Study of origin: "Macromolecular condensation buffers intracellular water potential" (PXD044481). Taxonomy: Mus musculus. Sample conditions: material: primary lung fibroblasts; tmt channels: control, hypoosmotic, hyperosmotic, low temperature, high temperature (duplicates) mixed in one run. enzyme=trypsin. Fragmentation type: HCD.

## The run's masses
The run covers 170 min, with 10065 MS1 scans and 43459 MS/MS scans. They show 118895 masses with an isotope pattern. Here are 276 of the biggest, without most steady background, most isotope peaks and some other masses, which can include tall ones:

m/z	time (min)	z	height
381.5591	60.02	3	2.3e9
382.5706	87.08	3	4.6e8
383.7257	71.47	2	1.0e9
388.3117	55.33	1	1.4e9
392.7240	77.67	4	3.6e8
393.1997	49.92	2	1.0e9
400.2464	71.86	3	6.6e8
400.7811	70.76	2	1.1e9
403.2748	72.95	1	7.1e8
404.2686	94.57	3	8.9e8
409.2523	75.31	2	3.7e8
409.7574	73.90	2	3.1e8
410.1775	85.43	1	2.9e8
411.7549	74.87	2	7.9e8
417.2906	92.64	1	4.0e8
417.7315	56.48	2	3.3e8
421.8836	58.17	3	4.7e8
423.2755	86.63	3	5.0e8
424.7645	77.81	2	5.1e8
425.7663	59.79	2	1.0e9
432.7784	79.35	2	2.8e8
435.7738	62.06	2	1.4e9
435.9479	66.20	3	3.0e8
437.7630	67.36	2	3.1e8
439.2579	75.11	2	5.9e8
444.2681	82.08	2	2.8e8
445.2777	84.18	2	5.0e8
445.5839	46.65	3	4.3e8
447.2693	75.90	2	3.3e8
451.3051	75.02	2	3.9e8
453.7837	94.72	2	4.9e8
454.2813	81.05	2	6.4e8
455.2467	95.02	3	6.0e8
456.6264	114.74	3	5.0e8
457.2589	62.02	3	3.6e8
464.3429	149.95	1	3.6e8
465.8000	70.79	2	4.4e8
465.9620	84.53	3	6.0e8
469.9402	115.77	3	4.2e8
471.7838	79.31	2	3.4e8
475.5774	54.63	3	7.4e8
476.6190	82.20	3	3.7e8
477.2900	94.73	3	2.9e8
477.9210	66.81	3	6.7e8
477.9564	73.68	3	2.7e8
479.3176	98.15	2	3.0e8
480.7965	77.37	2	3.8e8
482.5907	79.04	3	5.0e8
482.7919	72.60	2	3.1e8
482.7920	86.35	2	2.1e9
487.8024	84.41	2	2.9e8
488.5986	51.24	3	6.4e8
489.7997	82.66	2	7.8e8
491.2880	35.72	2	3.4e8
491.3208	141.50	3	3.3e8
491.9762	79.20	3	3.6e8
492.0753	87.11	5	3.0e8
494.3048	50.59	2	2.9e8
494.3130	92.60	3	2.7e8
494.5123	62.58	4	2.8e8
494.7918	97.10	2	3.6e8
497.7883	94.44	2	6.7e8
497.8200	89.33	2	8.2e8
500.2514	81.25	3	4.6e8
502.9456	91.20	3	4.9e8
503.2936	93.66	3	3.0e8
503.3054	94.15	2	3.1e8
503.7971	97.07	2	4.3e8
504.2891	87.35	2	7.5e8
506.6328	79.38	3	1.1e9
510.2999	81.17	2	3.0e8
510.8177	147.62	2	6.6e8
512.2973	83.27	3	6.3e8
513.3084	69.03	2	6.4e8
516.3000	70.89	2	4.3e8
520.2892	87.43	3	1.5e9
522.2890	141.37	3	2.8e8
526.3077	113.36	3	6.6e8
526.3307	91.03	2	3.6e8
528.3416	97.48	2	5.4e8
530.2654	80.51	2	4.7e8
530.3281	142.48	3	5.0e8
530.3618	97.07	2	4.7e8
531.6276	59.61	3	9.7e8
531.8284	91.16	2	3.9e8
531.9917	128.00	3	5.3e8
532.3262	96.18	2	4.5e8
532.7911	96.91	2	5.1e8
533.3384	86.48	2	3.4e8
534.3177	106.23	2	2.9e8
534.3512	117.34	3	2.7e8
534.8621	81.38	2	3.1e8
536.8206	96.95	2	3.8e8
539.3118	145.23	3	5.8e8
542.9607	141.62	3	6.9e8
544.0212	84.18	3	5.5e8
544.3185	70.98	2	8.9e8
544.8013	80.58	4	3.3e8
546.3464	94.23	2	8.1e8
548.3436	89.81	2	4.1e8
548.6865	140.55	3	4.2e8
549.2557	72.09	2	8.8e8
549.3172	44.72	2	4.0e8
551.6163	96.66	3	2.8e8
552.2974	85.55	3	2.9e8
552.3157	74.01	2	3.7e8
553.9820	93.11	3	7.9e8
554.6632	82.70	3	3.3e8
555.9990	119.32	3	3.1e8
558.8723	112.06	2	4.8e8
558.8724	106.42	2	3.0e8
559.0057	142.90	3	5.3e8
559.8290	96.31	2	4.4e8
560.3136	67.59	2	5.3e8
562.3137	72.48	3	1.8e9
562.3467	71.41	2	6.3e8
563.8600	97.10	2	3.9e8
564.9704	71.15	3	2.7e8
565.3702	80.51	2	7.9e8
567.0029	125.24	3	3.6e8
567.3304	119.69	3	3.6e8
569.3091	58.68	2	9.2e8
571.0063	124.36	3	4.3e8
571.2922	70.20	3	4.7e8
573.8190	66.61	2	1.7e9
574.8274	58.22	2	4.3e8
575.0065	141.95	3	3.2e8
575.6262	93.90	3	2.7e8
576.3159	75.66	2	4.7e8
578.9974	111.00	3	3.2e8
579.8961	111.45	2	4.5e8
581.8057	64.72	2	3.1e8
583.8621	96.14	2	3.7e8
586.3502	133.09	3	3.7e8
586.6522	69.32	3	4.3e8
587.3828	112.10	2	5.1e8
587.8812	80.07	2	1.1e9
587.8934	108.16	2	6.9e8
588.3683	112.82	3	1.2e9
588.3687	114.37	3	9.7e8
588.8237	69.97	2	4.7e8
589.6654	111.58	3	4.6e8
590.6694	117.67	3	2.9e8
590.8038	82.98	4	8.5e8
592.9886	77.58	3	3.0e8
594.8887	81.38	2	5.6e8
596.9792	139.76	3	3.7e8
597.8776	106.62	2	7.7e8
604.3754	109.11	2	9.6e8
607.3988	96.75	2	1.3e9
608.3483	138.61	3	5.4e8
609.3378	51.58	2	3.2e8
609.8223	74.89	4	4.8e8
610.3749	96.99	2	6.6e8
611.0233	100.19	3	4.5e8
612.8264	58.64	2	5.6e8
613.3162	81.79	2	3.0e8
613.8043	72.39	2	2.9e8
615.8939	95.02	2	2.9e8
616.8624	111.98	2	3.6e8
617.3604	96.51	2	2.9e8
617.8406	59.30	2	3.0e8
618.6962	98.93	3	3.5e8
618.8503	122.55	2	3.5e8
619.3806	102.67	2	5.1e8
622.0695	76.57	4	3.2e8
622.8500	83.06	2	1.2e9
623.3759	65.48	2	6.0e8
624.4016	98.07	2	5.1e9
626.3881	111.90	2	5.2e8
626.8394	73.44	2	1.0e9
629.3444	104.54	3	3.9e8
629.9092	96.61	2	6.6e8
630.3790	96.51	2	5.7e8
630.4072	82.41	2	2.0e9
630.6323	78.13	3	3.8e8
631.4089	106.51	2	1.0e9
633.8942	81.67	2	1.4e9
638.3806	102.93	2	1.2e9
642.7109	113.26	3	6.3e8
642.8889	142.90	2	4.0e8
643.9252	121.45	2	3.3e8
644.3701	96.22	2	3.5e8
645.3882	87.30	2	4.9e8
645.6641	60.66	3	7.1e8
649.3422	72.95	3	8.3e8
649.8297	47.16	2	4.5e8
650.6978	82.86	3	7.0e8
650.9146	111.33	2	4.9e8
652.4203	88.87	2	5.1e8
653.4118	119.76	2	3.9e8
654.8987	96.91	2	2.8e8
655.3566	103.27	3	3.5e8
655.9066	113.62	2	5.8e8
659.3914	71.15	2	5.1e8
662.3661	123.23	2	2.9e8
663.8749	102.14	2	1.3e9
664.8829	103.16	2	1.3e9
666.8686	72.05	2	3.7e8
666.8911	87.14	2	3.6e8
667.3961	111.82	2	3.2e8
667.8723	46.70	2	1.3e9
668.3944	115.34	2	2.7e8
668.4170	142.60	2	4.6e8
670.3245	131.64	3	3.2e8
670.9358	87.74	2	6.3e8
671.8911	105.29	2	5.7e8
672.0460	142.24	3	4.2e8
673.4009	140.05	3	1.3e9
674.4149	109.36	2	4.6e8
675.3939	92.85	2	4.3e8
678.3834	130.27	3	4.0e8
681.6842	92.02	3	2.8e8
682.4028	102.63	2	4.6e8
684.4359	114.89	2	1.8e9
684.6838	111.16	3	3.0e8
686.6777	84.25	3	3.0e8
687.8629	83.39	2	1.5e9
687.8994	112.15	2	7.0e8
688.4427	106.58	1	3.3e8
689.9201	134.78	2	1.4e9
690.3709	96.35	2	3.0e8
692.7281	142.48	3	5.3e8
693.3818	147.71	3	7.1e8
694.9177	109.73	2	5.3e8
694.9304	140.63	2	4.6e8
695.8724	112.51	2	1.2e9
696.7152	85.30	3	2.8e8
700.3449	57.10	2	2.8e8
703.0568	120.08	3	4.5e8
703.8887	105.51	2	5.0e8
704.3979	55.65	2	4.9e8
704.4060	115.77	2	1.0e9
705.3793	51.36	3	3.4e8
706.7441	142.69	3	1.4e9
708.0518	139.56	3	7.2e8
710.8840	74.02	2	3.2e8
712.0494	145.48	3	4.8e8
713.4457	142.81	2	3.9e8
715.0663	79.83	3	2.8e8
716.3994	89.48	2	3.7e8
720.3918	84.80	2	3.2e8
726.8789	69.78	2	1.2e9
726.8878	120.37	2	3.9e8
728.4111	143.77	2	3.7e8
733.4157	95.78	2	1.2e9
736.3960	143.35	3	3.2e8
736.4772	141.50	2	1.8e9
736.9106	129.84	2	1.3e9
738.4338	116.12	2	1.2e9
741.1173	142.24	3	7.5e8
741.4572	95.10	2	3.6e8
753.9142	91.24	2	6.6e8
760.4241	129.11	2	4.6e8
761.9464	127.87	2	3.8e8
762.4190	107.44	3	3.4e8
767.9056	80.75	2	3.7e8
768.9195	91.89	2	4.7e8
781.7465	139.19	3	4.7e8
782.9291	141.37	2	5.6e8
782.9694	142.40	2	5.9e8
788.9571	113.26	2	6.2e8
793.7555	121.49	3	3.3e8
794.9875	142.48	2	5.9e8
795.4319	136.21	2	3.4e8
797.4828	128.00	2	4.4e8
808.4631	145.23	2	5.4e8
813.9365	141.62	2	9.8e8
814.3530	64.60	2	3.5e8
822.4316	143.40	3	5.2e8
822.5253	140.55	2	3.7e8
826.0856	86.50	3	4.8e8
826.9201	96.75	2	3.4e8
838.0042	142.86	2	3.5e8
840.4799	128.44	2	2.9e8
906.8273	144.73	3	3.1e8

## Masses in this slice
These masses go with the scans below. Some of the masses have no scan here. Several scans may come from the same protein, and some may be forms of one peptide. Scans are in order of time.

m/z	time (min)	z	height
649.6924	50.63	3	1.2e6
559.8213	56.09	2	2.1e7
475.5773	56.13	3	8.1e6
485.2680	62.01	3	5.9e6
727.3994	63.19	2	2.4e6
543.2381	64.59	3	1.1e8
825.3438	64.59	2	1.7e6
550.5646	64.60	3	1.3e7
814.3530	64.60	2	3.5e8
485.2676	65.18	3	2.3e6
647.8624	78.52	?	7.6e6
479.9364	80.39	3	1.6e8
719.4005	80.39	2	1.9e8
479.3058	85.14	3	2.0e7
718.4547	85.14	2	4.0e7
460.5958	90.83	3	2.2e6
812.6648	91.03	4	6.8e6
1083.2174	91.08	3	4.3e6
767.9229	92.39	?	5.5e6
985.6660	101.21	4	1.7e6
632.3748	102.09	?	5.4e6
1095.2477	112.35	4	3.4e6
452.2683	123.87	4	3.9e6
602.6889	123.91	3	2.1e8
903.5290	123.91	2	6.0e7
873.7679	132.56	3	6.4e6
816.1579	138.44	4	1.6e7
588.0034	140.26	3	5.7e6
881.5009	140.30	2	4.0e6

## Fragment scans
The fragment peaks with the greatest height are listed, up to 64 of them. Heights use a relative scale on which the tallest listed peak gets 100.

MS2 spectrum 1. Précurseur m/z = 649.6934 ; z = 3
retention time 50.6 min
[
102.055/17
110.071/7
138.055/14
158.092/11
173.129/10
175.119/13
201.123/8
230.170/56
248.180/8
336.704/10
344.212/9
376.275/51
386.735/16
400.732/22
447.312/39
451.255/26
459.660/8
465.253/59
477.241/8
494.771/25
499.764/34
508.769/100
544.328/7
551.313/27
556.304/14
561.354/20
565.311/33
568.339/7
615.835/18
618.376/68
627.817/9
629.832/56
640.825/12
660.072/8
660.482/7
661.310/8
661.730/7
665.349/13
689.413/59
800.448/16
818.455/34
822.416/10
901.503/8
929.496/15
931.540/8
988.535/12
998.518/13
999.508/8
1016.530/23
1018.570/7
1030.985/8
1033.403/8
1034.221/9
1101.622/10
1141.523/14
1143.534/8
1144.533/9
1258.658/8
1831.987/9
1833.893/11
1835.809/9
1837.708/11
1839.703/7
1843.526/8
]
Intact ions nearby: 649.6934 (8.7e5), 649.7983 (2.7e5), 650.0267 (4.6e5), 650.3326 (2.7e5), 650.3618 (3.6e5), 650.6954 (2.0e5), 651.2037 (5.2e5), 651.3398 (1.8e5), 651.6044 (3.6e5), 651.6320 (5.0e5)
Peptide call: [+229.1629]-RAAGSQESLEAGNAK[+229.1629]
Posterior probability: 99%
Alternatives: none in contention
Peak identities: y_1 376.28 | y_2 447.31 | y_3 561.35 | y_4 618.38 | y_5 689.41 | y_6 818.46 | y_7 931.54 | y_8 1018.57 | b_5 2+ 336.70 | b_6 2+ 400.73 | b_7 929.50 | b_7 2+ 465.25 | b_8 1016.53 | b_8 2+ 508.77 | b_9 2+ 565.31 | b_10 1258.66 | b_10 2+ 629.83 | b_11 2+ 665.35 | y_3-NH3 544.33 | b_4-NH3 568.34 | b_8-H2O 998.52 | b_8-NH3 999.51 | b_8-H2O 2+ 499.76 | b_9-H2O 2+ 556.30 | a_7 901.50 | a_8 988.54 | int SL-CO 173.13 | int SL 201.12 | imm(E) 102.06 | whole tag 230.17

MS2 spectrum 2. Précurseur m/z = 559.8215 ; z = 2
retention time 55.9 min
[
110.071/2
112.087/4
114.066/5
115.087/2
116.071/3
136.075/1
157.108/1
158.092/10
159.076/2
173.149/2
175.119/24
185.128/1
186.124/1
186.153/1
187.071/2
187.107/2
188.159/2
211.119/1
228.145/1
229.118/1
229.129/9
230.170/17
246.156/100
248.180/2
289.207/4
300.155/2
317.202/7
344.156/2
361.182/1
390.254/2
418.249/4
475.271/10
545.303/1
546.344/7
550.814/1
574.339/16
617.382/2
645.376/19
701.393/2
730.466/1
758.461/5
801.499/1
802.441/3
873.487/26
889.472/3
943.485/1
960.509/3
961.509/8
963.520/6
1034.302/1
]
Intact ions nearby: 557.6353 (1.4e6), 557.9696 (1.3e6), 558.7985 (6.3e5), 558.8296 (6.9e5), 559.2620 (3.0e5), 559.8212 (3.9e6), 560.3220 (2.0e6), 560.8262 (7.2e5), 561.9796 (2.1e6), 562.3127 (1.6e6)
Peptide call: [+229.1629]-STGVALDAR
Posterior probability: 99%
Alternatives: none in contention
Peak identities: y_1 175.12 | y_2 246.16 | y_3 361.18 | y_5 545.30 | y_7 701.39 | y_8 802.44 | b_1 317.20 | b_2 418.25 | b_3 475.27 | b_4 574.34 | b_5 645.38 | b_6 758.46 | b_7 873.49 | y_1-H2O 157.11 | y_1-NH3 158.09 | y_2-H2O 228.15 | y_2-NH3 229.13 | y_3-NH3 344.16 | a_1 289.21 | a_2 390.25 | a_4 546.34 | a_5 617.38 | a_6 730.47 | precursor-H2O 2+ 550.81 | int TG 159.08 | int AL 185.13 | int DA 187.07 | int LD 229.12 | int ALD 300.16 | imm(R-NH3) 112.09 | whole tag 230.17

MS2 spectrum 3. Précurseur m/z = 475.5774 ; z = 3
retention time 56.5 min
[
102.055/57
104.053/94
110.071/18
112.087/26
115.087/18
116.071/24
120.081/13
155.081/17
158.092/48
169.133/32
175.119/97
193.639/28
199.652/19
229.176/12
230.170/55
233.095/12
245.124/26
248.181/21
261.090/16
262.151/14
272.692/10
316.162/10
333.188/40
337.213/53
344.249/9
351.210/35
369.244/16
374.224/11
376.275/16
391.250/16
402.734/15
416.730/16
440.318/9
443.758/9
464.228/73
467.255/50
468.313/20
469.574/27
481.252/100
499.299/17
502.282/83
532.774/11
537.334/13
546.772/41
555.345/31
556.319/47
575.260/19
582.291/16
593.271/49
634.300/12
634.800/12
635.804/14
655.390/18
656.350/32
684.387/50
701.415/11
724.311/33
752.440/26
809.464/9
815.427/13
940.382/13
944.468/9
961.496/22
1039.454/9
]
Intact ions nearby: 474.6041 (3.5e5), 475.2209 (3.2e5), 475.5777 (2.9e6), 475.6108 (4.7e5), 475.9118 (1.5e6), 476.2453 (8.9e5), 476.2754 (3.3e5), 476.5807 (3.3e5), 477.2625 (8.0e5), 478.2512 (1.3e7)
Peptide call: [+229.1629]-RVSEMEMASR
Posterior probability: 99%
Alternatives: none in contention
Peak identities: y_1 175.12 | y_2 262.15 | y_3 333.19 | y_4 464.23 | y_5 593.27 | y_6 724.31 | y_8 940.38 | y_9 1039.45 | b_1 2+ 193.64 | b_4 701.42 | b_4 2+ 351.21 | b_5 2+ 416.73 | b_6 961.50 | b_6 2+ 481.25 | b_7 2+ 546.77 | b_8 2+ 582.29 | y_1-NH3 158.09 | y_2-NH3 245.12 | y_3-NH3 316.16 | y_5-H2O 575.26 | b_2-NH3 468.31 | b_3-NH3 555.35 | b_4-NH3 684.39 | b_5-NH3 815.43 | b_6-NH3 944.47 | precursor-H2O 3+ 469.57 | int EM-CO 233.10 | int EM 261.09 | imm(E) 102.06 | imm(M) 104.05 | imm(R-NH3) 112.09 | whole tag 230.17

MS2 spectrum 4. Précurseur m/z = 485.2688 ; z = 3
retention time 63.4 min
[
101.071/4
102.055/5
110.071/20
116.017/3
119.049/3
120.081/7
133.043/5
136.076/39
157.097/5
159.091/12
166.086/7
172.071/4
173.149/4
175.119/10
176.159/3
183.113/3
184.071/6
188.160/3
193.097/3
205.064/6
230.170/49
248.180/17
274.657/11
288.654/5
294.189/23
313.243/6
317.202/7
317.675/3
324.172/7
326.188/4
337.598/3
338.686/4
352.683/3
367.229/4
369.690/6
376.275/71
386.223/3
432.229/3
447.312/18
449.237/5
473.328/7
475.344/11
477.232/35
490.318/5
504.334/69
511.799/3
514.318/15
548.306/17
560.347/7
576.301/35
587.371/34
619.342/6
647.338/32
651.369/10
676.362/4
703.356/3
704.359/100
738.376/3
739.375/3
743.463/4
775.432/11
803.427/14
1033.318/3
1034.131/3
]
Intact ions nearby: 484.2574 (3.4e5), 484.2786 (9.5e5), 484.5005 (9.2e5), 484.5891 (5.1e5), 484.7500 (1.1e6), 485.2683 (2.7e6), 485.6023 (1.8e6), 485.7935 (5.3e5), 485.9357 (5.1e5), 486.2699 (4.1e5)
Peptide call: [+229.1629]-SC[+57.0215]VAGVM[+15.9949]GAK[+229.1629]
Posterior probability: 99%
Alternatives: none in contention
Peak identities: y_1 376.28 | y_2 447.31 | y_3 504.33 | y_4 651.37 | y_4 2+ 326.19 | b_1 317.20 | b_2 477.23 | b_3 576.30 | b_4 647.34 | b_5 704.36 | b_6 803.43 | y_4-CH4SO 587.37 | y_4-CH4SO 2+ 294.19 | y_4-NH3 2+ 317.68 | y_6-CH4SO 743.46 | a_2 449.24 | a_3 548.31 | a_4 619.34 | a_5 676.36 | a_6 775.43 | int GV 157.10 | int M[+15.9949]G 205.06 | imm(C(cam)) 133.04 | whole tag 230.17

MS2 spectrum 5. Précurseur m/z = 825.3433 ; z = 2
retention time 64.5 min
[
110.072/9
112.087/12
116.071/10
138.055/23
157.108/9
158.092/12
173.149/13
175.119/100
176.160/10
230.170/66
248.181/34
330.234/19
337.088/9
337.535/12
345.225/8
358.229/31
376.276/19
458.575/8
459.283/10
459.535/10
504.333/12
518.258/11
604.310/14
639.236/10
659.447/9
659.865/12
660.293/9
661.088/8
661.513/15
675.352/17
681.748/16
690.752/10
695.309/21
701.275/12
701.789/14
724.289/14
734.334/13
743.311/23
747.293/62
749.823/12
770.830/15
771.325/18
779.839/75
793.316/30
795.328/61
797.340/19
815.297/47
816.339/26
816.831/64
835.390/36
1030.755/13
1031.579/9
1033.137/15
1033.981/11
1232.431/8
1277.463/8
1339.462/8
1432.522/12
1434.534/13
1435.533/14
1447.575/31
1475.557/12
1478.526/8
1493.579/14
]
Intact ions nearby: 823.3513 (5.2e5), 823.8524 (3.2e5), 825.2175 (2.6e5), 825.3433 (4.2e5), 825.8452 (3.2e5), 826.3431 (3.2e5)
Peptide call: [+229.1629]-QC[+57.0215]C[+57.0215]DC[+57.0215]C[+57.0215]GLGLR, carrying a sodium ion in place of a proton (+21.982 Da) at an undetermined site
Posterior probability: 90%
Alternatives: none in contention
Peak identities: y_1 175.12 | y_3 345.23 | y_7 835.39 | b_1 358.23 | b_2 518.26 | b_4 815.30 | b_10 1475.56 | y_1-H2O 157.11 | y_1-NH3 158.09 | a_1 330.23 | a_10 1447.58 | precursor-H2O 2+ 816.34 | precursor-NH3 2+ 816.83 | imm(R-NH3) 112.09 | whole tag 230.17

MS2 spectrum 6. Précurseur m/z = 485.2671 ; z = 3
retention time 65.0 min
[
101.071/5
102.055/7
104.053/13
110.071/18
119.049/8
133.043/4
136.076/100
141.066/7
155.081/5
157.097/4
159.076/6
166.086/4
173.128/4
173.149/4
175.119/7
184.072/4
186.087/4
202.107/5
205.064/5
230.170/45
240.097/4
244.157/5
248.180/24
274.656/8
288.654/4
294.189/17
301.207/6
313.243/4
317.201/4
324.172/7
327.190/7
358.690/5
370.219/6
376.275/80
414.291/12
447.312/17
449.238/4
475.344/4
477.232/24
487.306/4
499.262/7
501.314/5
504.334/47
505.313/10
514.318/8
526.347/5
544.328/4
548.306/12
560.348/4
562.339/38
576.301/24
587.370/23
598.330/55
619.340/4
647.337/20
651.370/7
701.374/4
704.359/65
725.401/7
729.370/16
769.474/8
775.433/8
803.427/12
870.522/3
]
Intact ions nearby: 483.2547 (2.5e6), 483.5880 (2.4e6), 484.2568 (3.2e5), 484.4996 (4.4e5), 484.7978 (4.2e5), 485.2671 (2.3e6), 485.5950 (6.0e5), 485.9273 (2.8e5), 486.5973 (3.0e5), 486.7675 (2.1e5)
The same precursor as scan 4, but 2 min later. Shared peaks include scan 4's b_3, b_4, b_5, b_6, y_1, y_2, y_3 and y_4.
Peptide call: [+229.1629]-SC[+57.0215]VAGVM[+15.9949]GAK[+229.1629]
Posterior probability: 99%
Alternatives: none in contention
Peak identities: y_1 376.28 | y_2 447.31 | y_3 504.33 | y_4 651.37 | b_1 317.20 | b_2 477.23 | b_3 576.30 | b_4 647.34 | b_5 704.36 | b_6 803.43 | y_3-NH3 487.31 | y_3-NH3 2+ 244.16 | y_4-CH4SO 587.37 | a_2 449.24 | a_3 548.31 | a_4 619.34 | a_6 775.43 | imm(M) 104.05 | imm(C(cam)) 133.04 | whole tag 230.17

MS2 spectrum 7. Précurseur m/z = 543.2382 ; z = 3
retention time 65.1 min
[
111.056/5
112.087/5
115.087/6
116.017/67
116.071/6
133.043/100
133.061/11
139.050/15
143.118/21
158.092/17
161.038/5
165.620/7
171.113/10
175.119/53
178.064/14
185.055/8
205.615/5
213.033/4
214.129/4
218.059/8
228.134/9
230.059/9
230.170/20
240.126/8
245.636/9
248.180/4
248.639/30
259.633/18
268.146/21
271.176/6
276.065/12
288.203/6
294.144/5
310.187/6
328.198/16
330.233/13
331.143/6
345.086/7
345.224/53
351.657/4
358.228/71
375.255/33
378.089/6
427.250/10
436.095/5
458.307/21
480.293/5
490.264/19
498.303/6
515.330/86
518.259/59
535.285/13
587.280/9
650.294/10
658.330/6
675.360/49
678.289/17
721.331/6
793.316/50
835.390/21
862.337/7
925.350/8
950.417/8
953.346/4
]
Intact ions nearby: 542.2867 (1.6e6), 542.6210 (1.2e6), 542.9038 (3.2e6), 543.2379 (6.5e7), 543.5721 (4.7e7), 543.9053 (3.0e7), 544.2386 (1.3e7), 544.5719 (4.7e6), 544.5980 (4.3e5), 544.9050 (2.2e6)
Compared with scan 5, the neutral mass is about 21.98 Da lighter. Recurring here: that scan's b_1, b_2, y_1, y_3 and y_7. Shifted by that mass: scan 5's b_4 to 793.32.
Peptide call: [+229.1629]-QC[+57.0215]C[+57.0215]DC[+57.0215]C[+57.0215]GLGLR
Posterior probability: 99%
Alternatives: none in contention
Peak identities: y_1 175.12 | y_2 288.20 | y_3 345.22 | y_4 458.31 | y_5 515.33 | y_6 675.36 | y_7 835.39 | y_8 950.42 | b_1 358.23 | b_2 518.26 | b_3 678.29 | b_4 793.32 | b_5 953.35 | y_1-NH3 158.09 | y_2-NH3 271.18 | y_3-NH3 328.20 | y_5-NH3 498.30 | y_6-NH3 658.33 | a_1 330.23 | a_2 490.26 | a_3 650.29 | a_5 925.35 | int GL-CO 143.12 | int GL 171.11 | int C[+57.0215]G 218.06 | int GLG 228.13 | int C[+57.0215]D 276.07 | int C[+57.0215]GL 331.14 | int C[+57.0215]C[+57.0215]G 378.09 | int C[+57.0215]C[+57.0215]D 436.10 | imm(R-NH3) 112.09 | imm(C(cam)) 133.04 | whole tag 230.17

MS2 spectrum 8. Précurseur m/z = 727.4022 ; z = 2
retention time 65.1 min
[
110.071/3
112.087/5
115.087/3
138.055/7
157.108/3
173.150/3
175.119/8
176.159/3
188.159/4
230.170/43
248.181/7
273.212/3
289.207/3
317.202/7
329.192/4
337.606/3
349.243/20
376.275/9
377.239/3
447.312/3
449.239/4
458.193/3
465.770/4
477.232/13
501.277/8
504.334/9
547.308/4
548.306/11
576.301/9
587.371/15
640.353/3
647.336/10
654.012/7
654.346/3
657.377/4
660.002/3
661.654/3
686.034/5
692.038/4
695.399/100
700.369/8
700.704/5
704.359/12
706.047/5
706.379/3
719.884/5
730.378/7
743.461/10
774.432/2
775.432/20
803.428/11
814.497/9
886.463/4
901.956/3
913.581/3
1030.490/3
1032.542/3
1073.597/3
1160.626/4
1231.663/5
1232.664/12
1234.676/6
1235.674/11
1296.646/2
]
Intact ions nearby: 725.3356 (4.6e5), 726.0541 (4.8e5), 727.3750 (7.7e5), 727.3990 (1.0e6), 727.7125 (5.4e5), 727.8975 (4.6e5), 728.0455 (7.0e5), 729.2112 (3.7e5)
The same neutral mass as scan 4, in a different charge state, but 2 min later. The peaks in common include scan 4's b_2, b_3, b_4, b_5, b_6, y_1, y_2 and y_3.
Peptide call: [+229.1629]-SC[+57.0215]VAGVM[+15.9949]GAK[+229.1629]
Posterior probability: 90%
Alternatives: none in contention
Peak identities: y_1 376.28 | y_2 447.31 | y_3 504.33 | b_1 317.20 | b_2 477.23 | b_3 576.30 | b_4 647.34 | b_5 704.36 | b_6 803.43 | y_4-CH4SO 587.37 | y_6-CH4SO 743.46 | y_7-CH4SO 814.50 | y_9-CH4SO 1073.60 | b_7-CH4SO 886.46 | a_1 289.21 | a_2 449.24 | a_3 548.31 | a_6 775.43 | precursor-CH4SO 2+ 695.40 | whole tag 230.17

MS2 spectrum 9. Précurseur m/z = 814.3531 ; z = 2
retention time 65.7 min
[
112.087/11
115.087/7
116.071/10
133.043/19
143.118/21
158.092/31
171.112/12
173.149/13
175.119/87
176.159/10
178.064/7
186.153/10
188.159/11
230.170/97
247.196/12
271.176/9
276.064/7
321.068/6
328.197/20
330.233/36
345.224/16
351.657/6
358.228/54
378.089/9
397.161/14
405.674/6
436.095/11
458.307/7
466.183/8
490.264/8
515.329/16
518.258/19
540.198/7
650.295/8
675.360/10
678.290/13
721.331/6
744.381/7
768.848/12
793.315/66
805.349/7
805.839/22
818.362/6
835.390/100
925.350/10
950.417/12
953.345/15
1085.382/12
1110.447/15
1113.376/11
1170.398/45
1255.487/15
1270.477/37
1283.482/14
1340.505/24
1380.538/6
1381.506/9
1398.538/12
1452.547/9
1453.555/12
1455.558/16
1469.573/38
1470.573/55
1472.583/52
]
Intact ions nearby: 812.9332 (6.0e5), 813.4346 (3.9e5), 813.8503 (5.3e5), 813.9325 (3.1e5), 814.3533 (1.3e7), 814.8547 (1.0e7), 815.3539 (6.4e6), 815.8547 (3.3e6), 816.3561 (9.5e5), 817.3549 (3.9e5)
The same neutral mass as scan 7, at another charge. Recurring here: that scan's b_5, y_1, y_3, y_4, y_5, y_6, y_7 and y_8.
Peptide call: [+229.1629]-QC[+57.0215]C[+57.0215]DC[+57.0215]C[+57.0215]GLGLR
Posterior probability: 99%
Alternatives: none in contention
Peak identities: y_1 175.12 | y_3 345.22 | y_4 458.31 | y_5 515.33 | y_6 675.36 | y_7 835.39 | y_8 950.42 | y_9 1110.45 | y_10 1270.48 | b_1 358.23 | b_2 518.26 | b_3 678.29 | b_4 793.32 | b_5 953.35 | b_6 1113.38 | b_7 1170.40 | b_8 1283.48 | b_9 1340.51 | y_1-NH3 158.09 | y_2-NH3 271.18 | y_3-NH3 328.20 | y_7-NH3 818.36 | a_1 330.23 | a_2 490.26 | a_3 650.30 | a_5 925.35 | a_6 1085.38 | a_8 1255.49 | precursor-H2O 2+ 805.35 | precursor-NH3 2+ 805.84 | int GL-CO 143.12 | int GL 171.11 | int C[+57.0215]D 276.06 | int C[+57.0215]C[+57.0215] 321.07 | int C[+57.0215]C[+57.0215]G 378.09 | int C[+57.0215]C[+57.0215]D 436.10 | imm(R-NH3) 112.09 | imm(C(cam)) 133.04 | whole tag 230.17

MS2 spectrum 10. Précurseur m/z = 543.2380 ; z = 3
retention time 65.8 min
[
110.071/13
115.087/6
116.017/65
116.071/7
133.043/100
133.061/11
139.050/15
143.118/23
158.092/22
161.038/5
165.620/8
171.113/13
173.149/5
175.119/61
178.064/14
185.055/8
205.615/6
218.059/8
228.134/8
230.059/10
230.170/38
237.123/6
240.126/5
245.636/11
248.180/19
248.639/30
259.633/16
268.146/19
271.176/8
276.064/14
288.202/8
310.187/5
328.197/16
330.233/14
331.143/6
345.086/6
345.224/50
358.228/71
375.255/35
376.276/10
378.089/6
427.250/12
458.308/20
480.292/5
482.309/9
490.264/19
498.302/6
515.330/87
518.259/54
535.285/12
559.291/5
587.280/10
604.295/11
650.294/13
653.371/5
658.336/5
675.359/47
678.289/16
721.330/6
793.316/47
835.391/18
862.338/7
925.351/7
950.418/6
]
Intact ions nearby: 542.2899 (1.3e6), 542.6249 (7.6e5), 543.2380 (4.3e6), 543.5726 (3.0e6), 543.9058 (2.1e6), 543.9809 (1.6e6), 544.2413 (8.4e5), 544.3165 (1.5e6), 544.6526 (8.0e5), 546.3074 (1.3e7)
The same neutral mass as scan 9, at another charge and at about the same time. The peaks in common include that scan's b_4, y_1, y_3, y_4, y_5, y_6, y_7 and y_8.
Peptide call: [+229.1629]-QC[+57.0215]C[+57.0215]DC[+57.0215]C[+57.0215]GLGLR
Posterior probability: 99%
Alternatives: none in contention
Peak identities: y_1 175.12 | y_2 288.20 | y_3 345.22 | y_4 458.31 | y_5 515.33 | y_6 675.36 | y_7 835.39 | y_8 950.42 | b_1 358.23 | b_2 518.26 | b_3 678.29 | b_4 793.32 | y_1-NH3 158.09 | y_2-NH3 271.18 | y_3-NH3 328.20 | y_5-NH3 498.30 | y_6-NH3 658.34 | a_1 330.23 | a_2 490.26 | a_3 650.29 | int GL-CO 143.12 | int GL 171.11 | int C[+57.0215]G 218.06 | int GLG 228.13 | int C[+57.0215]D 276.06 | int C[+57.0215]GL 331.14 | int C[+57.0215]C[+57.0215]G 378.09 | imm(C(cam)) 133.04 | whole tag 230.17

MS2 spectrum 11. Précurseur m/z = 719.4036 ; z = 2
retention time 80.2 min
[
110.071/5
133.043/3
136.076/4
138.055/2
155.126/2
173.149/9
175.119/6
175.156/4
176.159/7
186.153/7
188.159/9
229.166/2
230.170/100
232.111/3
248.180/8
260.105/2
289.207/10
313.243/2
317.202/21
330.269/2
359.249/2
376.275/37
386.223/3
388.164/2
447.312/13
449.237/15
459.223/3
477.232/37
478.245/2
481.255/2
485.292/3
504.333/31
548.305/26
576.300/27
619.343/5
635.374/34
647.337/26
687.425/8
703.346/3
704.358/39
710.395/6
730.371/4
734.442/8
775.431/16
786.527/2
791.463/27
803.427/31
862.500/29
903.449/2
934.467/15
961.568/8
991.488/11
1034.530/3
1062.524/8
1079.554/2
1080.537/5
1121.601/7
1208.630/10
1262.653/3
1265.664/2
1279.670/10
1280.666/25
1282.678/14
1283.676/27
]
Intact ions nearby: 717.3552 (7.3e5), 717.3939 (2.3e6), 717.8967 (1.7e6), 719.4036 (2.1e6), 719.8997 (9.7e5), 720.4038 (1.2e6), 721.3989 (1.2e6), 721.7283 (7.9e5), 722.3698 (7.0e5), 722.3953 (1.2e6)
Relative to scan 6, the neutral mass is about 15.99 Da lighter. The peaks in common include that scan's b_2, b_3, b_4, b_5, b_6, y_1, y_2 and y_3. Moved by the same mass: that scan's y_4 to 635.37.
Peptide call: [+229.1629]-SC[+57.0215]VAGVMGAK[+229.1629]
Posterior probability: 99%
Alternatives: none in contention
Peak identities: y_1 376.28 | y_2 447.31 | y_3 504.33 | y_4 635.37 | y_5 734.44 | y_6 791.46 | y_7 862.50 | y_8 961.57 | y_9 1121.60 | b_1 317.20 | b_2 477.23 | b_3 576.30 | b_4 647.34 | b_5 704.36 | b_6 803.43 | b_7 934.47 | b_8 991.49 | b_9 1062.52 | y_1-NH3 359.25 | b_2-H2O 459.22 | a_1 289.21 | a_2 449.24 | a_3 548.31 | a_4 619.34 | a_6 775.43 | a_9 1034.53 | precursor-H2O 2+ 710.40 | int C[+57.0215]V-CO 232.11 | int C[+57.0215]V 260.11 | int C[+57.0215]VAG 388.16 | imm(C(cam)) 133.04 | whole tag 230.17

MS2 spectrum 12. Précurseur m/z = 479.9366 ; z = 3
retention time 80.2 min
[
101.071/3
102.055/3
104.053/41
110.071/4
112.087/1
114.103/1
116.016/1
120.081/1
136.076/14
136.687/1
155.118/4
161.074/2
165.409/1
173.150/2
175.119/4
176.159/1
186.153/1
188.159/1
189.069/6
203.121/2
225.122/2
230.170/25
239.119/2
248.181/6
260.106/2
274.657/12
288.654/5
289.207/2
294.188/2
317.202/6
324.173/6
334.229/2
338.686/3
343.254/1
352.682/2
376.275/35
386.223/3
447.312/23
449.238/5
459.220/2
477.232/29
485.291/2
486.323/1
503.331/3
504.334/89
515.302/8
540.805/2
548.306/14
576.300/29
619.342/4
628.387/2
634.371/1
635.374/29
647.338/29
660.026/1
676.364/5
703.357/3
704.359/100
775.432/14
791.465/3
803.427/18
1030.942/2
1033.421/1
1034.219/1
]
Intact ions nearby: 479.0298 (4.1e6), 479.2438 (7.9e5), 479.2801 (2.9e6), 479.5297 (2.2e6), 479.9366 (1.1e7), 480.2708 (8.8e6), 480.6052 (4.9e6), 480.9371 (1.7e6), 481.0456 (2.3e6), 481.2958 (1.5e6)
Same neutral mass as scan 11, in a different charge state and at about the same time. Recurring here: scan 11's b_4, b_5, b_6, y_1, y_2, y_3, y_4 and y_6.
Peptide call: [+229.1629]-SC[+57.0215]VAGVMGAK[+229.1629]
Posterior probability: 99%
Alternatives: none in contention
Peak identities: y_1 376.28 | y_2 447.31 | y_3 504.33 | y_4 635.37 | y_6 791.47 | b_1 317.20 | b_2 477.23 | b_3 576.30 | b_4 647.34 | b_5 704.36 | b_6 803.43 | y_3-H2O 486.32 | b_2-H2O 459.22 | a_1 289.21 | a_2 449.24 | a_3 548.31 | a_4 619.34 | a_5 676.36 | a_6 775.43 | int MG-CO 161.07 | int MG 189.07 | int C[+57.0215]V 260.11 | imm(M) 104.05 | whole tag 230.17

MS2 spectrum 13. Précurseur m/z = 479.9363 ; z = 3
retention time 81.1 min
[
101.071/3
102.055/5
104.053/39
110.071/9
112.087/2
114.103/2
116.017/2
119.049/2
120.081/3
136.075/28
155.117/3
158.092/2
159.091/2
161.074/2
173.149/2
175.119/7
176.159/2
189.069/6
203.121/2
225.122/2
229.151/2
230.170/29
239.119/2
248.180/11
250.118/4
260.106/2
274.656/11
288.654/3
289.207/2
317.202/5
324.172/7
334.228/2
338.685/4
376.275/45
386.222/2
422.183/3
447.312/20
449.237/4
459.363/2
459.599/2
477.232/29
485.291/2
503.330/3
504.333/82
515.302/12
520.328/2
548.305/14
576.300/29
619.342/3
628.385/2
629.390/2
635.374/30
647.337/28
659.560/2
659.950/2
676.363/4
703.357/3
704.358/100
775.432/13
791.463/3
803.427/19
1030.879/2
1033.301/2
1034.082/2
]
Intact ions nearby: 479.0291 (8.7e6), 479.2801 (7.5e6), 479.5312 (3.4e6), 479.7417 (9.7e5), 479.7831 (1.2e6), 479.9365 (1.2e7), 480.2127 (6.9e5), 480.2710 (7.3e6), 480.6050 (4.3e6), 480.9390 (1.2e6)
The same precursor as scan 12. The peaks in common include that scan's b_4, b_5, b_6, y_1, y_2, y_3, y_4 and y_6.
Peptide call: [+229.1629]-SC[+57.0215]VAGVMGAK[+229.1629]
Posterior probability: 99%
Alternatives: none in contention
Peak identities: y_1 376.28 | y_2 447.31 | y_3 504.33 | y_4 635.37 | y_6 791.46 | b_1 317.20 | b_2 477.23 | b_3 576.30 | b_4 647.34 | b_5 704.36 | b_6 803.43 | a_1 289.21 | a_2 449.24 | a_3 548.31 | a_4 619.34 | a_5 676.36 | a_6 775.43 | int MG-CO 161.07 | int MG 189.07 | int C[+57.0215]V 260.11 | imm(M) 104.05 | whole tag 230.17

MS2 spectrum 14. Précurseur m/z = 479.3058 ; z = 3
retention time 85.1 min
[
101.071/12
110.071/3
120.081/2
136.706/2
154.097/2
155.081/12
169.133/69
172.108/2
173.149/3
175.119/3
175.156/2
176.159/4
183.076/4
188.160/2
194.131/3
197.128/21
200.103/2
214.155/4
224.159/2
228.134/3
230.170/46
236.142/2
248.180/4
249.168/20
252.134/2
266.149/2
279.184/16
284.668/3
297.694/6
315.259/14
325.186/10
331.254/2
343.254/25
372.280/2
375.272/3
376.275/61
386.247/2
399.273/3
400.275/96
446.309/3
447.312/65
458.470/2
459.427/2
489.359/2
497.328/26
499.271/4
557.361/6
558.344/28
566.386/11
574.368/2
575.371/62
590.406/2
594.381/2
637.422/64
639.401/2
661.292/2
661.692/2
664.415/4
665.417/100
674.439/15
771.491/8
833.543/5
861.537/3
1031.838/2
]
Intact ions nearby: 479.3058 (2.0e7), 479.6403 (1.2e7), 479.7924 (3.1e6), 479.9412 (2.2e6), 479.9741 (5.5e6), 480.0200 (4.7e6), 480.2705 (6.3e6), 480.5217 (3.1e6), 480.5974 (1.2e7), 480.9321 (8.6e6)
Peptide call: [+229.1629]-LGPPAPVQAK[+229.1629]
Posterior probability: 99%
Alternatives: none in contention
Peak identities: y_1 376.28 | y_2 447.31 | y_2 2+ 224.16 | y_3 575.37 | y_4 674.44 | y_5 771.49 | y_5 2+ 386.25 | b_1 343.25 | b_2 400.28 | b_3 497.33 | b_4 594.38 | b_5 665.42 | b_7 861.54 | y_3-H2O 557.36 | y_3-NH3 558.34 | a_1 315.26 | a_2 372.28 | a_4 566.39 | a_5 637.42 | a_7 833.54 | int GP 155.08 | int PV-CO 169.13 | int QA-CO 172.11 | int PV 197.13 | int QA 200.10 | int VQ 228.13 | int GPP 252.13 | int PPA 266.15 | int PVQ 325.19 | imm(Q) 101.07 | whole tag 230.17

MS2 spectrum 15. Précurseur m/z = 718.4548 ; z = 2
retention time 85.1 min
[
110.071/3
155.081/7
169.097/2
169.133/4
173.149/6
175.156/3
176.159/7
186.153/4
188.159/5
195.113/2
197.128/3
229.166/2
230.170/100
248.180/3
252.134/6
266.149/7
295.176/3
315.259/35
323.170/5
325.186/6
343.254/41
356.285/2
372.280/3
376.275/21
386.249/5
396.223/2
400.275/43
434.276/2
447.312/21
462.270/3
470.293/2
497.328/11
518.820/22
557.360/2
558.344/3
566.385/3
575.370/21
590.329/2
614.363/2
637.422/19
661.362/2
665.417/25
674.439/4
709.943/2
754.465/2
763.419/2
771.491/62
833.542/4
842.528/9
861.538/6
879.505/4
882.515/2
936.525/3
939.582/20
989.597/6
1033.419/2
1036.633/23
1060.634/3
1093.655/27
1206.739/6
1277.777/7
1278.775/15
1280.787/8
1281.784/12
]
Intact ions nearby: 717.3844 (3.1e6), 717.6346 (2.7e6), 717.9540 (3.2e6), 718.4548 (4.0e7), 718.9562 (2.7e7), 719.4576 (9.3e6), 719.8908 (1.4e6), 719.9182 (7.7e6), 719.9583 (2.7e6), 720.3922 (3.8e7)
The same neutral mass as scan 14, in a different charge state and at about the same time. Recurring here: scan 14's b_5, b_7, y_1, y_2, y_3, y_4, y_5 and y_5 2+.
Peptide call: [+229.1629]-LGPPAPVQAK[+229.1629]
Posterior probability: 99%
Alternatives: none in contention
Peak identities: y_1 376.28 | y_2 447.31 | y_3 575.37 | y_4 674.44 | y_5 771.49 | y_5 2+ 386.25 | y_6 842.53 | y_7 939.58 | y_7 2+ 470.29 | y_8 1036.63 | y_8 2+ 518.82 | y_9 1093.66 | b_1 343.25 | b_2 400.28 | b_3 497.33 | b_5 665.42 | b_7 861.54 | b_8 989.60 | b_9 1060.63 | y_3-H2O 557.36 | y_3-NH3 558.34 | y_5-NH3 754.47 | a_1 315.26 | a_2 372.28 | a_5 637.42 | a_7 833.54 | precursor-NH3 2+ 709.94 | int GP 155.08 | int PA 169.10 | int PV-CO 169.13 | int PP 195.11 | int PV 197.13 | int GPP 252.13 | int PPA 266.15 | int GPPA 323.17 | int PVQ 325.19 | int APVQ 396.22 | int PPAPV 462.27 | int PPAPVQ 590.33 | whole tag 230.17

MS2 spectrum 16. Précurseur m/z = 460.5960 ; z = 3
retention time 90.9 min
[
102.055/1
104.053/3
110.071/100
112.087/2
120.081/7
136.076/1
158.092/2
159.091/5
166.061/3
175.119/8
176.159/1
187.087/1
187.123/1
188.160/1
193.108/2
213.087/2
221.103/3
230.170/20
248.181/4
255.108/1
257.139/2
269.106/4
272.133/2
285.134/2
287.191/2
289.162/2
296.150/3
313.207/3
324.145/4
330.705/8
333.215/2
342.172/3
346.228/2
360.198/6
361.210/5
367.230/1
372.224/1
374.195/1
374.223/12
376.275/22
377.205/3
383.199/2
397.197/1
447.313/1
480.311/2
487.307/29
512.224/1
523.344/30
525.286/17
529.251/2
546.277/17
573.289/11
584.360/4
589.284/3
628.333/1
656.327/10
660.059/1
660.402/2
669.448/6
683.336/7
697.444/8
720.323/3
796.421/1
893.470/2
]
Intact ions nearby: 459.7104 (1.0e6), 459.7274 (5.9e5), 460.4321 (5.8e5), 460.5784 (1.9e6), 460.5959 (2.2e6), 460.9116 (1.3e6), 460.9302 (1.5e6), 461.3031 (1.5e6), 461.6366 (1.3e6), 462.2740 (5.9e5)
Peptide call: [+229.1629]-GSLPLHWANR
Posterior probability: 99%
Alternatives: none in contention
Peak identities: y_1 175.12 | y_2 289.16 | y_3 360.20 | y_4 546.28 | y_5 683.34 | y_5 2+ 342.17 | y_6 796.42 | y_7 893.47 | b_1 287.19 | b_2 374.22 | b_3 487.31 | b_4 584.36 | b_5 697.44 | y_1-NH3 158.09 | y_2-NH3 272.13 | y_4-NH3 529.25 | a_2 346.23 | a_5 669.45 | int HW-CO 296.15 | int HW 324.15 | imm(H) 110.07 | imm(R-NH3) 112.09 | imm(W) 159.09 | whole tag 230.17

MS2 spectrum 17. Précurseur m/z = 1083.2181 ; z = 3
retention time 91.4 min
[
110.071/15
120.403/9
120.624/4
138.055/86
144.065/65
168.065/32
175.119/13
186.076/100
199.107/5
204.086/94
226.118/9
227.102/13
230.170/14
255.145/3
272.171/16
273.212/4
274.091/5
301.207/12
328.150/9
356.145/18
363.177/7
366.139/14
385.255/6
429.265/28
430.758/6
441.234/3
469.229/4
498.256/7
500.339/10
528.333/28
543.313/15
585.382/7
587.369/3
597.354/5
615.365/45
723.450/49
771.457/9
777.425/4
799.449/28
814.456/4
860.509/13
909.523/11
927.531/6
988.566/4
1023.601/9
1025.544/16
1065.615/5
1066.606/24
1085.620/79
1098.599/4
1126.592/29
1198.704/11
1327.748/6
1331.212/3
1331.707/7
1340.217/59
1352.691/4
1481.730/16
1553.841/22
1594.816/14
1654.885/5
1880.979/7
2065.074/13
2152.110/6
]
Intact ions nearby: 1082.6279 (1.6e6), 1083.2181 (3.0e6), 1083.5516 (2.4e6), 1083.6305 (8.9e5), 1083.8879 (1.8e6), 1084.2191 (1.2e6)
Peptide call: [+229.1629]-AQVSPSPETPEEIPQHPQLLPR plus O-linked sugar of composition HexNAc2Hex1 (+568.212 Da), site not determined
Posterior probability: 90%
Alternatives: none in contention
Peak identities: y_1 175.12 | y_2 272.17 | y_3 385.26 | y_6 723.45 | y_7 860.51 | y_7 2+ 430.76 | y_8 988.57 | y_9 1085.62 | y_9 2+ 543.31 | y_10 1198.70 | y_11 1327.75 | y_13 1553.84 | y_13 2+ 777.43 | y_14 1654.89 | y_16 1880.98 | y_18 2065.07 | y_19 2152.11 | b_1 301.21 | b_2 429.27 | b_3 528.33 | b_4 615.37 | b_6 799.45 | b_8 1025.54 | b_9 1126.59 | b_11 1352.69 | b_12 1481.73 | b_13 1594.82 | y_2-NH3 255.15 | b_4-H2O 597.35 | a_1 273.21 | a_3 500.34 | a_4 587.37 | a_6 771.46 | a_9 1098.60 | oxonium HexNAc fragment 138.06 | oxonium HexNAc fragment 144.07 | oxonium HexNAc-2H2O 168.07 | oxonium HexNAc-H2O 186.08 | oxonium HexNAc 204.09 | oxonium HexHexNAc 366.14 | Y0 2+ 1340.22 | int TP 199.11 | int PQ 226.12 | int PE 227.10 | int PET 328.15 | int PEE 356.15 | int PQH 363.18 | int PEEI 469.23 | imm(H) 110.07 | whole tag 230.17

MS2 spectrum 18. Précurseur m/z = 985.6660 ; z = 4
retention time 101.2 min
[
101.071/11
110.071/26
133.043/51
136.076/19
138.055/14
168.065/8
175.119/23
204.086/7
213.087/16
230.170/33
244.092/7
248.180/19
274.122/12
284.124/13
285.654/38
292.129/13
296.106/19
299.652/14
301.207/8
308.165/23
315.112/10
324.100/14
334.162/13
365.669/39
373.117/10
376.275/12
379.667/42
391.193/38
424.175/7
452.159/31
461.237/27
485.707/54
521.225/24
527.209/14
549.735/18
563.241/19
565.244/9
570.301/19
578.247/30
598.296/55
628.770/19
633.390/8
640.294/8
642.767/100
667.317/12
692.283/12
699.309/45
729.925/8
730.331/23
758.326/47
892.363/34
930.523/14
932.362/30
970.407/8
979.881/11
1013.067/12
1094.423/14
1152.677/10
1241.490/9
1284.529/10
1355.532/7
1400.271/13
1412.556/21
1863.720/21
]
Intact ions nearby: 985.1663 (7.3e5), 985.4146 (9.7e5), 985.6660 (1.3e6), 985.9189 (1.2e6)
Peptide call: [+229.1629]-AC[+57.0215]HC[+57.0215]PDAGGELIC[+57.0215]YQLPGC[+57.0215]HGNFSDAEEGDSER as its M+2 isotope
Posterior probability: 95%
Alternatives: none in contention
Peak identities: y_1 175.12 | y_3 391.19 | y_5 563.24 | y_6 692.28 | y_8 892.36 | y_10 1094.42 | y_11 1241.49 | y_12 1355.53 | y_13 1412.56 | y_17 1863.72 | y_17 2+ 932.36 | b_1 301.21 | b_2 461.24 | b_3 598.30 | b_3 2+ 299.65 | b_4 758.33 | b_4 2+ 379.67 | b_6 970.41 | b_6 2+ 485.71 | b_7 2+ 521.23 | b_8 2+ 549.74 | b_9 2+ 578.25 | b_10 1284.53 | b_10 2+ 642.77 | b_11 2+ 699.31 | a_3 570.30 | a_4 730.33 | int PD 213.09 | int DAG 244.09 | int IC[+57.0215] 274.12 | int PDA 284.12 | int YQ 292.13 | int C[+57.0215]Y-CO 296.11 | int PGC[+57.0215] 315.11 | int C[+57.0215]Y 324.10 | int C[+57.0215]PD 373.12 | int C[+57.0215]YQ 452.16 | int PDAGGE 527.21 | int IC[+57.0215]YQ 565.24 | imm(Q) 101.07 | imm(H) 110.07 | imm(C(cam)) 133.04 | imm(Y) 136.08 | whole tag 230.17

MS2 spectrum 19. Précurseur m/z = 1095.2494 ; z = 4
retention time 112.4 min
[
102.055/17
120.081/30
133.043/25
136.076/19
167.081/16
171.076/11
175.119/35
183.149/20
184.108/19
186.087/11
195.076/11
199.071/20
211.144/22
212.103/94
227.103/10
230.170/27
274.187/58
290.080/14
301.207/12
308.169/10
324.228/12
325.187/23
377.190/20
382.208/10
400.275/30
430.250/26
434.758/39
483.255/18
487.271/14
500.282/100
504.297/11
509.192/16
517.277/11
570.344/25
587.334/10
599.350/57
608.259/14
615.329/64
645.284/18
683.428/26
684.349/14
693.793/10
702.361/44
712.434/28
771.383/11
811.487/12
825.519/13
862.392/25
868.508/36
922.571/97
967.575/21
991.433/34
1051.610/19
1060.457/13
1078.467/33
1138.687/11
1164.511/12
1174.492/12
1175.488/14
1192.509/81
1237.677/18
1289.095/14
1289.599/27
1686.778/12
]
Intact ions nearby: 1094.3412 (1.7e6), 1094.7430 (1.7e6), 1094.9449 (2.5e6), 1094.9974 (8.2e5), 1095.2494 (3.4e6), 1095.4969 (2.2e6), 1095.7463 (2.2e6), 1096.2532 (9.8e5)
Peptide call: [+229.1629]-AEGQSC[+57.0215]ESNPNLGYPC[+57.0215]NHVM[+15.9949]LSC[+57.0215]C[+57.0215]EGEEPLIVPEVR as its M+1 isotope
Posterior probability: 70%
Alternatives: [+229.1629]-AEGQSC[+57.0215]ESNPNLGYP[+15.9949]C[+57.0215]NHVMLSC[+57.0215]C[+57.0215]EGEEPLIVPEVR as its M+1 isotope (confidence 20%)
Peak identities (top candidate): y_1 175.12 | y_2 274.19 | y_4 500.28 | y_5 599.35 | y_6 712.43 | y_7 825.52 | y_8 922.57 | y_9 1051.61 | y_11 1237.68 | y_14 1686.78 | b_1 301.21 | b_2 430.25 | b_3 487.27 | b_4 615.33 | b_5 702.36 | b_6 862.39 | b_7 991.43 | b_8 1078.47 | b_9 1192.51 | y_4-NH3 483.26 | b_5-H2O 684.35 | b_8-H2O 1060.46 | b_9-H2O 1174.49 | b_9-NH3 1175.49 | a_4 587.33 | a_9 1164.51 | int PL-CO 183.15 | int NP-CO 184.11 | int GQ 186.09 | int PL 211.14 | int NP 212.10 | int EP 227.10 | int C[+57.0215]E 290.08 | int PLI 324.23 | int PNL 325.19 | int PNLG 382.21 | int PC[+57.0215]NH 509.19 | int PC[+57.0215]NHV 608.26 | imm(E) 102.06 | imm(C(cam)) 133.04 | imm(Y) 136.08 | whole tag 230.17

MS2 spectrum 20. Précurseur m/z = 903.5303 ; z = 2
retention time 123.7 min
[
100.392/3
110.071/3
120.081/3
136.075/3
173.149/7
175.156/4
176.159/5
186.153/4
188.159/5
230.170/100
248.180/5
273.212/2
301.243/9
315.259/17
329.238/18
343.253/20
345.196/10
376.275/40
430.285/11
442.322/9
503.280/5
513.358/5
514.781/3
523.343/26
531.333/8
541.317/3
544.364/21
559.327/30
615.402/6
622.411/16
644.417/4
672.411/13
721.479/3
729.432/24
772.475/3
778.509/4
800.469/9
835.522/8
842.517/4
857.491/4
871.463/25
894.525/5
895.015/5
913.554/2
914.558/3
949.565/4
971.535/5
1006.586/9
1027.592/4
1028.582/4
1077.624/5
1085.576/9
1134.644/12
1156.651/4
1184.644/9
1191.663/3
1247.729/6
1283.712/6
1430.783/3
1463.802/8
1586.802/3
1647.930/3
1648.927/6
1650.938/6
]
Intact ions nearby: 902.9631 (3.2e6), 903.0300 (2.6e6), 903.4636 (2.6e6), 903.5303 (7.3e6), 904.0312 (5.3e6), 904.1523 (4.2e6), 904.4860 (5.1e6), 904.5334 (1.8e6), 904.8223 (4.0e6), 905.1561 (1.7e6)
Peptide call: [+229.1629]-ISELGAGNGGVVFK[+229.1629]
Posterior probability: 99%
Alternatives: none in contention
Peak identities: y_1 376.28 | y_2 523.34 | y_3 622.41 | y_4 721.48 | y_6 835.52 | y_7 949.57 | y_8 1006.59 | y_9 1077.62 | y_10 1134.64 | y_11 1247.73 | y_13 1463.80 | b_1 343.25 | b_2 430.29 | b_3 559.33 | b_4 672.41 | b_5 729.43 | b_6 800.47 | b_7 857.49 | b_8 971.54 | b_10 1085.58 | b_11 1184.64 | b_12 1283.71 | b_13 1430.78 | b_3-H2O 541.32 | a_1 315.26 | a_3 531.33 | a_4 644.42 | a_6 772.48 | a_11 1156.65 | precursor-H2O 2+ 894.53 | precursor-NH3 2+ 895.02 | imm(F) 120.08 | whole tag 230.17

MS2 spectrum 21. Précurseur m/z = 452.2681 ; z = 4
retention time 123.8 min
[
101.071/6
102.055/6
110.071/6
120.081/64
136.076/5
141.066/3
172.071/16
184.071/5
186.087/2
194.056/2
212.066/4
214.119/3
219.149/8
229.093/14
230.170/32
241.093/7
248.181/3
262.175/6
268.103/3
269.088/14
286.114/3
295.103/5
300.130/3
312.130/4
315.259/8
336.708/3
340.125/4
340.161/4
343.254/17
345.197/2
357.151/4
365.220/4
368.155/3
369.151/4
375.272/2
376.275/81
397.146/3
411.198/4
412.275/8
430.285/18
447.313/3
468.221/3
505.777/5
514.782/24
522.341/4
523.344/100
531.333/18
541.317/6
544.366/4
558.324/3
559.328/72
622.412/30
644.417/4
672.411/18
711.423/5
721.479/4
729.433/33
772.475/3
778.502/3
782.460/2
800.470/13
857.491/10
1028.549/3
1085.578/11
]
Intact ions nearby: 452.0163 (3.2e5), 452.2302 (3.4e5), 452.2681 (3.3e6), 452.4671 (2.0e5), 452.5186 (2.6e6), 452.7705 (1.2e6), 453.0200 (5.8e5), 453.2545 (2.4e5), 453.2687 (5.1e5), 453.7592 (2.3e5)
Same neutral mass as scan 20, at another charge and at about the same time. Shared peaks include scan 20's b_5, b_6, b_7, b_10, y_1, y_2, y_3 and y_4.
Peptide call: [+229.1629]-ISELGAGNGGVVFK[+229.1629]
Posterior probability: 99%
Alternatives: none in contention
Peak identities: y_1 376.28 | y_2 523.34 | y_2 2+ 262.18 | y_3 622.41 | y_4 721.48 | y_5 778.50 | b_1 343.25 | b_2 430.29 | b_3 559.33 | b_4 672.41 | b_5 729.43 | b_6 800.47 | b_7 857.49 | b_9 1028.55 | b_10 1085.58 | b_2-H2O 412.28 | b_3-H2O 541.32 | b_5-H2O 711.42 | b_6-H2O 782.46 | a_1 315.26 | a_3 531.33 | a_4 644.42 | a_6 772.48 | int GN 172.07 | int GAG 186.09 | int GGV 214.12 | int GNG 229.09 | int GNGG 286.11 | int GAGN 300.13 | imm(E) 102.06 | imm(F) 120.08 | whole tag 230.17

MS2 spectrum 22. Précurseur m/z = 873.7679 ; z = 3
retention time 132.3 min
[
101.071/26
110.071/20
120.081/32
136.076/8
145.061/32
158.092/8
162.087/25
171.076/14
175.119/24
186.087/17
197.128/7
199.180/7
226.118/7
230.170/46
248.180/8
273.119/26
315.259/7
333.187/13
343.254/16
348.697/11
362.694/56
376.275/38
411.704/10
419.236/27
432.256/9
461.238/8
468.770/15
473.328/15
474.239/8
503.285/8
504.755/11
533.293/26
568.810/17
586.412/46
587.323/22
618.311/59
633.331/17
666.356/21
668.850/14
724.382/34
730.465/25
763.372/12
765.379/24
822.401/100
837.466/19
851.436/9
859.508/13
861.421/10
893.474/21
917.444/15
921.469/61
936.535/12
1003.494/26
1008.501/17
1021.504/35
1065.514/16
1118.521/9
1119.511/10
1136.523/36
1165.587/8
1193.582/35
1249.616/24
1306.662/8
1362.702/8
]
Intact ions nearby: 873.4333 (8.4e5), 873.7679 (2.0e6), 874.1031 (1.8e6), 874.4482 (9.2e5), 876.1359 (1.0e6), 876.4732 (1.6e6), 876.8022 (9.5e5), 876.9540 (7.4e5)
Peptide call: [+229.1629]-LC[+57.0215]DFGVSGQLIDSM[+15.9949]ANSFVGTR
Posterior probability: 90%
Alternatives: none in contention
Peak identities: y_1 175.12 | y_3 333.19 | y_4 432.26 | y_6 666.36 | y_8 851.44 | b_1 343.25 | b_2 503.29 | b_3 618.31 | b_4 765.38 | b_5 822.40 | b_6 921.47 | b_7 1008.50 | b_8 1065.51 | b_9 1193.58 | b_10 1306.66 | y_1-NH3 158.09 | y_7-NH3 763.37 | y_10-CH4SO 1021.50 | y_12-CH4SO 1249.62 | y_13-CH4SO 1362.70 | a_1 315.26 | a_6 893.47 | a_9 1165.59 | int SGQ 273.12 | imm(Q) 101.07 | imm(F) 120.08 | whole tag 230.17

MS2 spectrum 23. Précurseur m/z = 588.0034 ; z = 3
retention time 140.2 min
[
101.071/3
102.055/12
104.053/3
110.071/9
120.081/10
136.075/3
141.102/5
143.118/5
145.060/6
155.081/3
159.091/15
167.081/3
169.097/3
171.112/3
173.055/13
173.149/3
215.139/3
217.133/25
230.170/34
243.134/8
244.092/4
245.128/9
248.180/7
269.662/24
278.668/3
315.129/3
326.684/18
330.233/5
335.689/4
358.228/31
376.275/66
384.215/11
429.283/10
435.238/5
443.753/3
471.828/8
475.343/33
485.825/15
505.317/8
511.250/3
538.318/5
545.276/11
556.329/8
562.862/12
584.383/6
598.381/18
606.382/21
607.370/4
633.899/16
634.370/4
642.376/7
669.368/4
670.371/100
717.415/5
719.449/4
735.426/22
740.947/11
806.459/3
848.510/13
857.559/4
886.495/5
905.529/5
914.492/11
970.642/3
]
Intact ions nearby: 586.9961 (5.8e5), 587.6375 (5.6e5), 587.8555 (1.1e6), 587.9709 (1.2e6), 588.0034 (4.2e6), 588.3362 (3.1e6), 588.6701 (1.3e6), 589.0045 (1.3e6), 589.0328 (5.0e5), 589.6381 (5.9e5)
Peptide call: [+229.1629]-QPTNPFLEMVK[+229.1629]
Posterior probability: 99%
Alternatives: none in contention
Peak identities: y_1 376.28 | y_2 475.34 | y_3 606.38 | y_4 735.43 | y_5 848.51 | b_1 358.23 | b_3 556.33 | b_4 670.37 | b_6 914.49 | y_4-H2O 717.42 | b_3-H2O 538.32 | a_1 330.23 | a_4 642.38 | a_6 886.50 | int LE-CO 215.14 | int PF-CO 217.13 | int LE 243.13 | int PF 245.13 | imm(Q) 101.07 | imm(E) 102.06 | imm(M) 104.05 | imm(F) 120.08 | whole tag 230.17

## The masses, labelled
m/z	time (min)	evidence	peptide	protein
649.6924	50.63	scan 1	[+229.1629]-RAAGSQESLEAGNAK[+229.1629]	Pds5a
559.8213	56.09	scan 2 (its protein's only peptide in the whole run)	[+229.1629]-STGVALDAR	Gbf1 (rests on one peptide)
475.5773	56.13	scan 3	[+229.1629]-RVSEMEMASR	Fbln2
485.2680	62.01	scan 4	[+229.1629]-SC[+57.0215]VAGVM[+15.9949]GAK[+229.1629]	Fbln2
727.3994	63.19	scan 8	[+229.1629]-SC[+57.0215]VAGVM[+15.9949]GAK[+229.1629]	Fbln2
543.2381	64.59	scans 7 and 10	[+229.1629]-QC[+57.0215]C[+57.0215]DC[+57.0215]C[+57.0215]GLGLR	Fbln2
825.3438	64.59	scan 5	[+229.1629]-QC[+57.0215]C[+57.0215]DC[+57.0215]C[+57.0215]GLGLR with a sodium ion in place of a proton (+21.982 Da); the site is not settled	Fbln2
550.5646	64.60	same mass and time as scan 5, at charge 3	[+229.1629]-QC[+57.0215]C[+57.0215]DC[+57.0215]C[+57.0215]GLGLR, carrying a sodium ion in place of a proton (+21.982 Da) at an undetermined site	Fbln2
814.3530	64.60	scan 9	[+229.1629]-QC[+57.0215]C[+57.0215]DC[+57.0215]C[+57.0215]GLGLR	Fbln2
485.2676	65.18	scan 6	[+229.1629]-SC[+57.0215]VAGVM[+15.9949]GAK[+229.1629]	Fbln2
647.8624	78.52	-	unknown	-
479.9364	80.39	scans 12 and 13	[+229.1629]-SC[+57.0215]VAGVMGAK[+229.1629]	Fbln2
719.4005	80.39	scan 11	[+229.1629]-SC[+57.0215]VAGVMGAK[+229.1629]	Fbln2
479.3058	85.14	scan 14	[+229.1629]-LGPPAPVQAK[+229.1629]	Fbln2
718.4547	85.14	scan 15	[+229.1629]-LGPPAPVQAK[+229.1629]	Fbln2
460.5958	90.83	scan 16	[+229.1629]-GSLPLHWANR	Nop14
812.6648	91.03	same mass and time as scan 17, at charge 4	[+229.1629]-AQVSPSPETPEEIPQHPQLLPR and O-linked sugar of composition HexNAc2Hex1 (+568.212 Da), position not fixed by the fragments	Fbln2
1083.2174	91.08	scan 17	[+229.1629]-AQVSPSPETPEEIPQHPQLLPR plus O-linked sugar of composition HexNAc2Hex1 (+568.212 Da), site not determined	Fbln2
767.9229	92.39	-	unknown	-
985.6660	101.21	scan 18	[+229.1629]-AC[+57.0215]HC[+57.0215]PDAGGELIC[+57.0215]YQLPGC[+57.0215]HGNFSDAEEGDSER as its M+2 isotope	Fbln2
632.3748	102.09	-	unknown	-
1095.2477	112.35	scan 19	[+229.1629]-AEGQSC[+57.0215]ESNPNLGYPC[+57.0215]NHVM[+15.9949]LSC[+57.0215]C[+57.0215]EGEEPLIVPEVR as its M+1 isotope (site uncertain)	Fbln2
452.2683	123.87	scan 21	[+229.1629]-ISELGAGNGGVVFK[+229.1629]	Map2k1
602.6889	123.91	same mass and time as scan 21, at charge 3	[+229.1629]-ISELGAGNGGVVFK[+229.1629]	Map2k1
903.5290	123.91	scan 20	[+229.1629]-ISELGAGNGGVVFK[+229.1629]	Map2k1
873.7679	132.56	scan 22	[+229.1629]-LC[+57.0215]DFGVSGQLIDSM[+15.9949]ANSFVGTR	Map2k1 (or a close relative)
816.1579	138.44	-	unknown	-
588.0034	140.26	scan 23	[+229.1629]-QPTNPFLEMVK[+229.1629]	Pds5a
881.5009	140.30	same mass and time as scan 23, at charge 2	[+229.1629]-QPTNPFLEMVK[+229.1629]	Pds5a

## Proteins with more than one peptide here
- Scans 1 and 23: 2 peptides of Sister chromatid cohesion protein PDS5 homolog A (Pds5a, Q6A026). These scans cover residues 601-611 and 1296-1310 of its 1332 residues.
- Scans 3, 4, 5, 6, 7, 8, 9, 10, 11, 12, 13, 14, 15, 17, 18 and 19: 7 peptides of Fibulin-2 (Fbln2, P37889). These scans cover residues 158-190, 254-263, 383-404, 478-487, 507-517, 520-555 and 566-575 of its 1221 residues.
- Scans 20, 21 and 22: 2 peptides of Dual specificity mitogen-activated protein kinase kinase 1 (Map2k1, P31938). These scans cover residues 71-84 and 206-227 of its 393 residues. 1 of the peptides could also come from a close relative.